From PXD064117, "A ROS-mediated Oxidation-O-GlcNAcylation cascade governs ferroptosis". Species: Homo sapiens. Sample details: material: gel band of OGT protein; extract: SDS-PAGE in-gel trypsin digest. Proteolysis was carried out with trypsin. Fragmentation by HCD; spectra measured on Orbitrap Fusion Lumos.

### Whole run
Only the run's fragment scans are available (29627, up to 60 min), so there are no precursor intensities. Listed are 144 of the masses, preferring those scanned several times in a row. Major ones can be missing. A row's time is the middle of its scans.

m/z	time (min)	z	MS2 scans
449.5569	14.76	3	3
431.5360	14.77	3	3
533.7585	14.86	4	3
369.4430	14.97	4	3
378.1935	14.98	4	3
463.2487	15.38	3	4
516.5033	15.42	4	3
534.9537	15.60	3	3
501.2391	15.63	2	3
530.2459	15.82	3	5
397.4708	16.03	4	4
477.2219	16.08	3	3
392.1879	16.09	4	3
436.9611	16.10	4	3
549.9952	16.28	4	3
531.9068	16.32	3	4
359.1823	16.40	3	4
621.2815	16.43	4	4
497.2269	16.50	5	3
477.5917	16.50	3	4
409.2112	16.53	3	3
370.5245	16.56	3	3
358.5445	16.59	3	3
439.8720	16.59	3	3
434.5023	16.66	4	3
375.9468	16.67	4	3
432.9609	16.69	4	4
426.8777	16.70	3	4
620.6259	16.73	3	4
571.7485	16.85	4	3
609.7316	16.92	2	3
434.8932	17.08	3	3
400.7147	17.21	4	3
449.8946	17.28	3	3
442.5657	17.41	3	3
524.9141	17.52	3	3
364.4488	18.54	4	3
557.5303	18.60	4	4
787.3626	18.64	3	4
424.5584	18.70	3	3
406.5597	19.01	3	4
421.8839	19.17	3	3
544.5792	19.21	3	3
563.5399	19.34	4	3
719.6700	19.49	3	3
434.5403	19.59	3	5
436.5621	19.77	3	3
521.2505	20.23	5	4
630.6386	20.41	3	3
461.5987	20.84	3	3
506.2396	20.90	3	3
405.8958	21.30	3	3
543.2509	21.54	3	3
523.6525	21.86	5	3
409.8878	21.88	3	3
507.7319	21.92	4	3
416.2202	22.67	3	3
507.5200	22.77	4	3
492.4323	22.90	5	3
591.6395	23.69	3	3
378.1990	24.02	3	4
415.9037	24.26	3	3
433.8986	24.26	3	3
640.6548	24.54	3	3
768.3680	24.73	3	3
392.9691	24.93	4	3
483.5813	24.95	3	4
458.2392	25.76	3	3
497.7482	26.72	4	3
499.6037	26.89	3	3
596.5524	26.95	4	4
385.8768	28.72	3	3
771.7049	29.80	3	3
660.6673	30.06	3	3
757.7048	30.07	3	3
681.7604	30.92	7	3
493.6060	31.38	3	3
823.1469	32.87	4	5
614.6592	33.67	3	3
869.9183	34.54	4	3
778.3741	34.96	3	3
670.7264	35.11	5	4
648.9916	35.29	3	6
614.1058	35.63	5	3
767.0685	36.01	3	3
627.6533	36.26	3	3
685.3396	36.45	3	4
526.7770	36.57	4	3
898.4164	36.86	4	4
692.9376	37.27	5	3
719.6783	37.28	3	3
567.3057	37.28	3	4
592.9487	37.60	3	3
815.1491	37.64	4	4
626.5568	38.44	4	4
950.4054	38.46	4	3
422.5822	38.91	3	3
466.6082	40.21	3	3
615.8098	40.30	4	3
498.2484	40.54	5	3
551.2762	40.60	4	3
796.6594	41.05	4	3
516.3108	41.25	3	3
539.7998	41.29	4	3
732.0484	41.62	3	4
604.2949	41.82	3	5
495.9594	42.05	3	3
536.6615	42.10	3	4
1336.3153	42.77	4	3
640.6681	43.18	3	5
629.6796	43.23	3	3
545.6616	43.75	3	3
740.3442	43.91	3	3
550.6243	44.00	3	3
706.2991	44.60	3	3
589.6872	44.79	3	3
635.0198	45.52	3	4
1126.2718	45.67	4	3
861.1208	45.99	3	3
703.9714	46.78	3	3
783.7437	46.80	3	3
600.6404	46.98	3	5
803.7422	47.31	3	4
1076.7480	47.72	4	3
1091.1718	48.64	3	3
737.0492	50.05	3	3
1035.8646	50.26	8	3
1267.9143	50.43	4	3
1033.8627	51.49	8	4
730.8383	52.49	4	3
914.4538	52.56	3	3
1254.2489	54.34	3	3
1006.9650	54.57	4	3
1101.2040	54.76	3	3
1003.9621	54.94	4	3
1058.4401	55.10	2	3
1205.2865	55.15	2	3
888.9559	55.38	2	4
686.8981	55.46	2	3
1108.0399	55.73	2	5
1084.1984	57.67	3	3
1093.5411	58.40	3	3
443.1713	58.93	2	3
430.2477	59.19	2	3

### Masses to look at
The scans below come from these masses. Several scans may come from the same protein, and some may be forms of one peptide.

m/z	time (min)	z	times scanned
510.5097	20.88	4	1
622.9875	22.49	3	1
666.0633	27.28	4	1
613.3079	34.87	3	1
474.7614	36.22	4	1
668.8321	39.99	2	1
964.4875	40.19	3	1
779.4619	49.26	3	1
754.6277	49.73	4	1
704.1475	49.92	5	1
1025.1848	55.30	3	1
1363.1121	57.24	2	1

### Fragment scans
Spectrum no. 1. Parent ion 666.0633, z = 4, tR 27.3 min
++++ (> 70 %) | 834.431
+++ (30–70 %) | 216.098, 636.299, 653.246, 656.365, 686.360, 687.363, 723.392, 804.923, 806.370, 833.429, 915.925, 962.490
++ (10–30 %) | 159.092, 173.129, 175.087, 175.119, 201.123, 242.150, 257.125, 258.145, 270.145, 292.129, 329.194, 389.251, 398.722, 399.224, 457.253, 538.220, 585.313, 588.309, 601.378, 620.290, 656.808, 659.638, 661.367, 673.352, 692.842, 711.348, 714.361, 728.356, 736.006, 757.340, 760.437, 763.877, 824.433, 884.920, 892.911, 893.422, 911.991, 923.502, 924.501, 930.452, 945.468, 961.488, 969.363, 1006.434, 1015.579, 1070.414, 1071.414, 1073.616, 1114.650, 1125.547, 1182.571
Suggested sequence: REPSDAKTEEQIAAEEAWNETEK (prob. 90%)
From: Unconventional myosin-XVIIIa (MYO18A, Q92614)
Explained peaks:
| m/z | ion |
|---|---|
| 636.299 | b11^2 |
| 806.370 | y6 |
| 692.842 | b12^2 |
| 620.290 | y5 |
| 1006.434 | y8 |
| 159.092 | immonium W |
| 728.356 | b13^2 |
| 763.877 | b14^2 |
| 258.145 | y2-H2O |
| 892.911 | b16^2 |

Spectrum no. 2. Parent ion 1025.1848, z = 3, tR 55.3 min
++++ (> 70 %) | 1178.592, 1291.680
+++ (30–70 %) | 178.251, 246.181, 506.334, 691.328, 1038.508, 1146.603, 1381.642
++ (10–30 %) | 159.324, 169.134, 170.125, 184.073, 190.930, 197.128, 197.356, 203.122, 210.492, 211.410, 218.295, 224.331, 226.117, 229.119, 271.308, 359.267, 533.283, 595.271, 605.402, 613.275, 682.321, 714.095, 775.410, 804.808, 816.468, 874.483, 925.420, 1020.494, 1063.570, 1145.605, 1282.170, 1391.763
Suggested sequence: unknown

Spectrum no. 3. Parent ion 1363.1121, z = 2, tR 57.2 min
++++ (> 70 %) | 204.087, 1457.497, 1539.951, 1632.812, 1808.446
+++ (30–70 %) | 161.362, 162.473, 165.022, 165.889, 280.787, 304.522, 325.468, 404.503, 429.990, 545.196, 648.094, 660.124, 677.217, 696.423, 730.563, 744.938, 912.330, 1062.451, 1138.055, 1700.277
Suggested sequence: SEMMEEDLQGASQVKEETDIAEQK (prob. 60%)
From: CREB-binding protein (CREBBP, Q92793), if the peptide is right
Explained peaks:
| m/z | ion |
|---|---|
| 1632.812 | y15 |

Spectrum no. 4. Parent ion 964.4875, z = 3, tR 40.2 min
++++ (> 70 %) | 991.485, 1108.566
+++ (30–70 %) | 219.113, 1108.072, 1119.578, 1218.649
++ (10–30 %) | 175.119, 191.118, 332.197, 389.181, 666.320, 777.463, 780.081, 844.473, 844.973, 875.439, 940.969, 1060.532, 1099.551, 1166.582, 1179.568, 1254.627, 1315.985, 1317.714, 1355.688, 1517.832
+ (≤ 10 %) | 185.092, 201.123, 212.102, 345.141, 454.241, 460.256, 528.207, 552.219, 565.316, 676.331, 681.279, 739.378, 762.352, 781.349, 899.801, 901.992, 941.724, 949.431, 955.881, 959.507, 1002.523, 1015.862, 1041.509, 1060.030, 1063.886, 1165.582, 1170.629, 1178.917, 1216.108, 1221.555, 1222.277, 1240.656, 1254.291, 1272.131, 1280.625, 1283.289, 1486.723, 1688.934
Suggested sequence: FAIQTDPN(deam)SNDGLVTVVKPIDFETNR (prob. 50%) / FAIQTDPNSNDGLVTVVKPIDFETNR with an M+1 precursor (prob. 25%) / FAIQTDPNSN(deam)DGLVTVVKPIDFETNR (prob. 15%)
From: Cadherin-2 (CDH2, P19022)
Explained peaks (top candidate):
| m/z | ion |
|---|---|
| 991.485 | y8 |
| 1108.566 | y20^2 |
| 219.113 | b2 |
| 1119.578 | y9 |
| 1218.649 | y10 |
| 666.320 | y5 |
| 1517.832 | y13 |
| 1317.714 | y11 |
| 332.197 | b3 |
| 844.973 | y15^2 iso1 |
| 191.118 | a2 |
| 175.119 | y1 |
| 1060.532 | y19^2 iso1 |
| 1099.551 | y20-H2O^2 |
| 844.473 | y15^2 |
| 1002.523 | y18^2 |
| 201.123 | int(VT) |
| 460.256 | b4 |
| 781.349 | y6 |
| 1280.625 | y23^2 |
| 676.331 | b6 |
| 1060.030 | y19^2 |
| 345.141 | int(QTD) |
| 901.992 | y16^2 |

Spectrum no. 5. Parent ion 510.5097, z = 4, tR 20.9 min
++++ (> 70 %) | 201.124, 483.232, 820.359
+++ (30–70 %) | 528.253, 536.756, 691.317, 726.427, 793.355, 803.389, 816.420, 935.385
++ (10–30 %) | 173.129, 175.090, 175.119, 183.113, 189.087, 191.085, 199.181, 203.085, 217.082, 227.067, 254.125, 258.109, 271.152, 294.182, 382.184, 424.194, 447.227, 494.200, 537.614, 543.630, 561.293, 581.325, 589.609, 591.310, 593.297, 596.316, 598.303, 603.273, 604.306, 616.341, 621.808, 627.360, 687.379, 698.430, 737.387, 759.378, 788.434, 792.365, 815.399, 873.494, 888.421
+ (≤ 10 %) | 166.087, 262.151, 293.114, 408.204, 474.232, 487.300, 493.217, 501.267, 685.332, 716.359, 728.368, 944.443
Suggested sequence: unknown

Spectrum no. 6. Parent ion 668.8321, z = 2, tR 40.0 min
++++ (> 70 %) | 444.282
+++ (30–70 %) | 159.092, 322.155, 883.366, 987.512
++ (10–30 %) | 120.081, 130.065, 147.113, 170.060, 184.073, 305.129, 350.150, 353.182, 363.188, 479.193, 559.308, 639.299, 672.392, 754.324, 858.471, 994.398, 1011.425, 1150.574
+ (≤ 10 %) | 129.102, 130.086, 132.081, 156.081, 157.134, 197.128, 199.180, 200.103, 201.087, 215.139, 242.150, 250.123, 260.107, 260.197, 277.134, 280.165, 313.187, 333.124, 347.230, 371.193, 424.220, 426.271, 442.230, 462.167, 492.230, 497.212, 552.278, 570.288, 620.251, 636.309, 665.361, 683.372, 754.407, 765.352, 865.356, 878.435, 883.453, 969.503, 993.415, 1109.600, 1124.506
Suggested sequence: WYEWLDPSIK (prob. 99%)
From: Cell division cycle 5-like protein (CDC5L, Q99459)
Explained peaks:
| m/z | ion |
|---|---|
| 444.282 | y4 |
| 322.155 | a2 |
| 159.092 | immonium W |
| 987.512 | y8 |
| 858.471 | y7 |
| 559.308 | y5 |
| 1150.574 | y9 |
| 672.392 | y6 |
| 350.150 | b2 |
| 479.193 | b3 |
| 147.113 | y1 |
| 129.102 | y1-H2O |
| 969.503 | y8-H2O |
| 426.271 | y4-H2O |
| 260.197 | y2 |
| 347.230 | y3 |
| 130.086 | y1-NH3 |
Looks chimeric with: ELQAQIAELQEDFESEK, charge 3, m/z 669.66; its peaks: y3 363.188, b3 371.193, b4 442.230, y4 492.230, b5 570.288, y5 639.299, b6 683.372, y6 754.324, b7 754.407, y7 883.366, b8 883.453, y8 1011.425, y9 1124.506

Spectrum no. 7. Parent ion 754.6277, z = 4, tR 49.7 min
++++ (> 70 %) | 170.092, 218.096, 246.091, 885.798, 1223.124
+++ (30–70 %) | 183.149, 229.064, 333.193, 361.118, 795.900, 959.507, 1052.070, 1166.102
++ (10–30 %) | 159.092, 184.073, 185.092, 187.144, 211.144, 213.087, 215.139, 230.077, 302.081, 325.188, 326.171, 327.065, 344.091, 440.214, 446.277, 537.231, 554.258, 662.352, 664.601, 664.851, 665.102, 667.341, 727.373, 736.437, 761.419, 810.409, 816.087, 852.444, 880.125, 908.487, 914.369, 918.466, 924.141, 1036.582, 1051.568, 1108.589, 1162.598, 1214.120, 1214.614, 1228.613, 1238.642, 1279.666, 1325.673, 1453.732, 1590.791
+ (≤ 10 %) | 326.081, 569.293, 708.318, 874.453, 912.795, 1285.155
Suggested sequence: NMDPLNDNIATLLHQSSDKFVSELWK (prob. 99%)
From: Myosin-9 (MYH9, P35579)
Explained peaks:
| m/z | ion |
|---|---|
| 246.091 | b2 |
| 1223.124 | y21^2 |
| 885.798 | y23^3 |
| 218.096 | a2 |
| 229.064 | b2-NH3 |
| 959.507 | y16^2 |
| 361.118 | b3 |
| 183.149 | int(PL-CO) |
| 795.900 | y13^2 |
| 1166.102 | y20^2 |
| 1052.070 | y18^2 iso1 |
| 333.193 | y2 |
| 1325.673 | y11 |
| 1108.589 | y19^2 |
| 440.214 | int(DPLN) |
| 1214.614 | y21-NH3^2 |
| 662.352 | y5 |
| 211.144 | int(PL) |
| 908.487 | y7 |
| 665.102 | y23^4 iso2 |
| 852.444 | y14^2 |
| 761.419 | y6 |
| 1279.666 | y22^2 |
| 1051.568 | y18^2 |
| 344.091 | b3-NH3 |
| 213.087 | int(DP) |
| 1590.791 | y13 |
| 1453.732 | y12 |
| 185.092 | int(DP-CO) |
| 325.188 | int(PLN) |
| 664.851 | y23^4 iso1 |
| 326.171 | int(DPL) |
| 727.373 | y12^2 |
| 187.144 | int(TL-CO) |
| 1036.582 | y8 |
| 159.092 | immonium W |
| 664.601 | y23^4 |
| 230.077 | int(ND) |
| 446.277 | y3 |
| 924.141 | y24^3 |
| 554.258 | int(PLNDN) |
| 914.369 | b8 |
| 667.341 | int(PLNDNI) |
| 215.139 | int(TL) |
| 1238.642 | y10 |
| 1214.120 | y21-H2O^2 |

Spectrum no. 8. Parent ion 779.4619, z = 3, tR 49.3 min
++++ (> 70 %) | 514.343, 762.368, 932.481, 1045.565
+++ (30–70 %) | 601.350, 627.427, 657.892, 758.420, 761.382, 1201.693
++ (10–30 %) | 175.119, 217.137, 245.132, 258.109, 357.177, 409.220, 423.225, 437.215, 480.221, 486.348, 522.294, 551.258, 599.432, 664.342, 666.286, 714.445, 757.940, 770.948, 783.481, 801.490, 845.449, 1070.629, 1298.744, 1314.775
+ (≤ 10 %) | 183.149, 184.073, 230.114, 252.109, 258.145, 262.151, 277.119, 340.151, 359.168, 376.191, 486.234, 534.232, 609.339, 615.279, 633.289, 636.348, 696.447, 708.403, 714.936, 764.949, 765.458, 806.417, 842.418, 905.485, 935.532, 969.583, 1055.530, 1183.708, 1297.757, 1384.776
Suggested sequence: IPQAALAKPISIPTNLVSLFSR (prob. 90%)
From: Protein PAT1 homolog 1 (PATL1, Q86TB9)
Explained peaks:
| m/z | ion |
|---|---|
| 409.220 | y3 |
| 175.119 | y1 |
| 262.151 | y2 |
| 183.149 | a2 |
| 609.339 | y5 |
| 708.403 | y6 |
| 935.532 | y8 |

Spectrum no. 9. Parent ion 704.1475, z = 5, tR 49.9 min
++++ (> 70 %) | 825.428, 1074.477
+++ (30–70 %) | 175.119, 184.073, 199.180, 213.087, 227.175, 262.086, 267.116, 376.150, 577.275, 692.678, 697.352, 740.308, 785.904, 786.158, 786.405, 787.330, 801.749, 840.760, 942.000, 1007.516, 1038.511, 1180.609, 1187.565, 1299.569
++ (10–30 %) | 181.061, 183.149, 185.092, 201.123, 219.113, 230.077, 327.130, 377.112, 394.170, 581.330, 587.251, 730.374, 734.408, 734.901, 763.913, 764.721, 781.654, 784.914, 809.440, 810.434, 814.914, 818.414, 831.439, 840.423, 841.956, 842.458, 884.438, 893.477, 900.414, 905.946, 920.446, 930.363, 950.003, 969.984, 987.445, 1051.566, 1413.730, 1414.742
Suggested sequence: NM(ox)DPLNDNIATLLHQSSDKFVSELWKDVDR (prob. 90%)
From: Myosin-9 (MYH9, P35579)
Explained peaks:
| m/z | ion |
|---|---|
| 825.428 | y21^3 |
| 801.749 | y20^3 |
| 697.352 | y11^2 |
| 175.119 | y1 |
| 262.086 | b2 |
| 1038.511 | y17^2 |
| 692.678 | y17^3 |
| 818.414 | y6 |
| 930.363 | b8 |
| 730.374 | y18^3 |
| 969.984 | y16^2 |
| 377.112 | b3 |
| 587.251 | b5 |
| 905.946 | y15^2 |

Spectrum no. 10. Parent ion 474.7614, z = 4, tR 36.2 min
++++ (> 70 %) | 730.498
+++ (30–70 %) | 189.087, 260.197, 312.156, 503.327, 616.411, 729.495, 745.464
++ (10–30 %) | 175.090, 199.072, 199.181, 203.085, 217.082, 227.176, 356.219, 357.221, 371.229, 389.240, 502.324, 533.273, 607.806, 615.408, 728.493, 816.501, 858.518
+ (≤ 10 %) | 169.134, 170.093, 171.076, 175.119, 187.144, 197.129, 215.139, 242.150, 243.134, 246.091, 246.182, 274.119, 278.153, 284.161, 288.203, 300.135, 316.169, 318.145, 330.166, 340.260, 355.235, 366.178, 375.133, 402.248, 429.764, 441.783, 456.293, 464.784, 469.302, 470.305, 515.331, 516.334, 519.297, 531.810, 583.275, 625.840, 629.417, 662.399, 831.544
Suggested sequence: KFGEAIGMGFPVKVPYR (prob. 90%)
From: General transcription factor II-I (GTF2I, P78347)
Explained peaks:
| m/z | ion |
|---|---|
| 858.518 | y7 |
| 533.273 | b5 |
| 625.840 | y11^2 |
| 429.764 | y7^2 |
| 175.119 | y1 |
| 662.399 | y5 |
| 316.169 | b3-NH3 |
| 531.810 | y9^2 |

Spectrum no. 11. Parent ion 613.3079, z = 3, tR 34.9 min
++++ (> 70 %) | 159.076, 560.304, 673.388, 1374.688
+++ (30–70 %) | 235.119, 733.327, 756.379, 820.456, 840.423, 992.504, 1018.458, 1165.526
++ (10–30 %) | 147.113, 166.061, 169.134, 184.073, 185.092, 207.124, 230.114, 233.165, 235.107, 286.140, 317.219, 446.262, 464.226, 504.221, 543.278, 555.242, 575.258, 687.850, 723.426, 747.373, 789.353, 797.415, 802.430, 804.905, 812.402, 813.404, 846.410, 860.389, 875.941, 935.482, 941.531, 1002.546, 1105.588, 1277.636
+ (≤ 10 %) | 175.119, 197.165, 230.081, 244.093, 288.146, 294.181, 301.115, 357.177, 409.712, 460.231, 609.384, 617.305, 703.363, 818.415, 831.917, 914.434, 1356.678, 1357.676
Suggested sequence: SAAPHPGDIGDFINEGLK (prob. 99%)
From: Cadherin-2 (CDH2, P19022)
Explained peaks:
| m/z | ion |
|---|---|
| 560.304 | y5 |
| 1374.688 | y13 |
| 673.388 | y6 |
| 159.076 | b2 |
| 235.119 | int(PH) |
| 1018.458 | b11 |
| 992.504 | y9 |
| 820.456 | y7 |
| 840.423 | y16^2 |
| 733.327 | b8 |
| 756.379 | y14^2 |
| 1165.526 | b12 |
| 935.482 | y8 |
| 687.850 | y13^2 |
| 747.373 | y14-H2O^2 |
| 317.219 | y3 |
| 464.226 | b5 |
| 804.905 | y15^2 |
| 846.410 | b9 |
| 230.114 | b3 |
| 207.124 | int(PH-CO) |
| 147.113 | y1 |
| 555.242 | int(PGDIGD) |
| 446.262 | y4 |
| 1277.636 | y12 |
| 875.941 | y17^2 |
| 504.221 | int(PHPGD) |
| 1105.588 | y10 |
| 301.115 | int(NEG) |
| 1357.676 | y13-NH3 |
| 244.093 | int(NE) |
| 1356.678 | y13-H2O |
| 818.415 | a9 |
| 617.305 | int(PHPGDI) |
| 831.917 | y16-NH3^2 |
Looks chimeric with: DGLAFNALIHR, charge 2, m/z 613.84; its peaks: y1 175.119, b3 286.140, b4 357.177, y5 609.384, y6 723.426, y8 941.531

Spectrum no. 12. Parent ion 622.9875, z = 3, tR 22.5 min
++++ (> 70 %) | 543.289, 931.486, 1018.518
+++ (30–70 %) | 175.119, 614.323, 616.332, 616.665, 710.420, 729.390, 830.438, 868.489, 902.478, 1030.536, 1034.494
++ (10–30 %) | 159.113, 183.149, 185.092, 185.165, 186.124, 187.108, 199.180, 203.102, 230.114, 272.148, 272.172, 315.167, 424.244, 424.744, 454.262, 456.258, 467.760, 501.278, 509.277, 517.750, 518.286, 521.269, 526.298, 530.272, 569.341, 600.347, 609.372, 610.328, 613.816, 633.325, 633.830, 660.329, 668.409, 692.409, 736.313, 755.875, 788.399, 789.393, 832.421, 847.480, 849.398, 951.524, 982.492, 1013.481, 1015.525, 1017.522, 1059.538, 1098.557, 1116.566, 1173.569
Suggested sequence: LGSVTHVTSFSHAPPSSR (prob. 90%)
From: Smoothelin (SMTN, P53814)
Explained peaks:
| m/z | ion |
|---|---|
| 543.289 | y5 |
| 614.323 | y6 |
| 175.119 | y1 |
| 755.875 | y14^2 |
| 1116.566 | b11 |
| 1098.557 | b11-H2O |
| 272.148 | y5^2 |
| 1173.569 | y11 |
Looks chimeric with: RPELLTHSTTEVTQPR, charge 3, m/z 622.33; its peaks: y2 272.172, y4 501.278, y5 600.347, b5 609.372, b6 710.420, y6 729.390, y7 830.438, b7 847.480, y8 931.486, y9 1018.518

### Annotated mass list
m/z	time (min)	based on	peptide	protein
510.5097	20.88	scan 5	unassigned	-
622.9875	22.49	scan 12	LGSVTHVTSFSHAPPSSR	SMTN
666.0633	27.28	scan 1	REPSDAKTEEQIAAEEAWNETEK	MYO18A
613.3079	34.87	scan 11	SAAPHPGDIGDFINEGLK	CDH2
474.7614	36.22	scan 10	KFGEAIGMGFPVKVPYR	GTF2I
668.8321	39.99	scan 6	WYEWLDPSIK	CDC5L
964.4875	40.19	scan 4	FAIQTDPN(deam)SNDGLVTVVKPIDFETNR (modification uncertain)	CDH2
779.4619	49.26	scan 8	IPQAALAKPISIPTNLVSLFSR	PATL1
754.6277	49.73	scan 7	NMDPLNDNIATLLHQSSDKFVSELWK	MYH9
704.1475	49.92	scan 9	NM(ox)DPLNDNIATLLHQSSDKFVSELWKDVDR	MYH9
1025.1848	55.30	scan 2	unassigned	-
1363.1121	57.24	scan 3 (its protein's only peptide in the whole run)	SEMMEEDLQGASQVKEETDIAEQK (uncertain)	CREBBP, if the peptide is right (rests on one peptide)

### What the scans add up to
- Scans 4 and 11: 2 peptides of Cadherin-2 (CDH2, P19022). These scans cover residues 431-456 and 824-841 of its 906 residues.
- Scans 7 and 9: 2 peptides of Myosin-9 (MYH9, P35579). These scans cover residues 588-617 of its 1960 residues.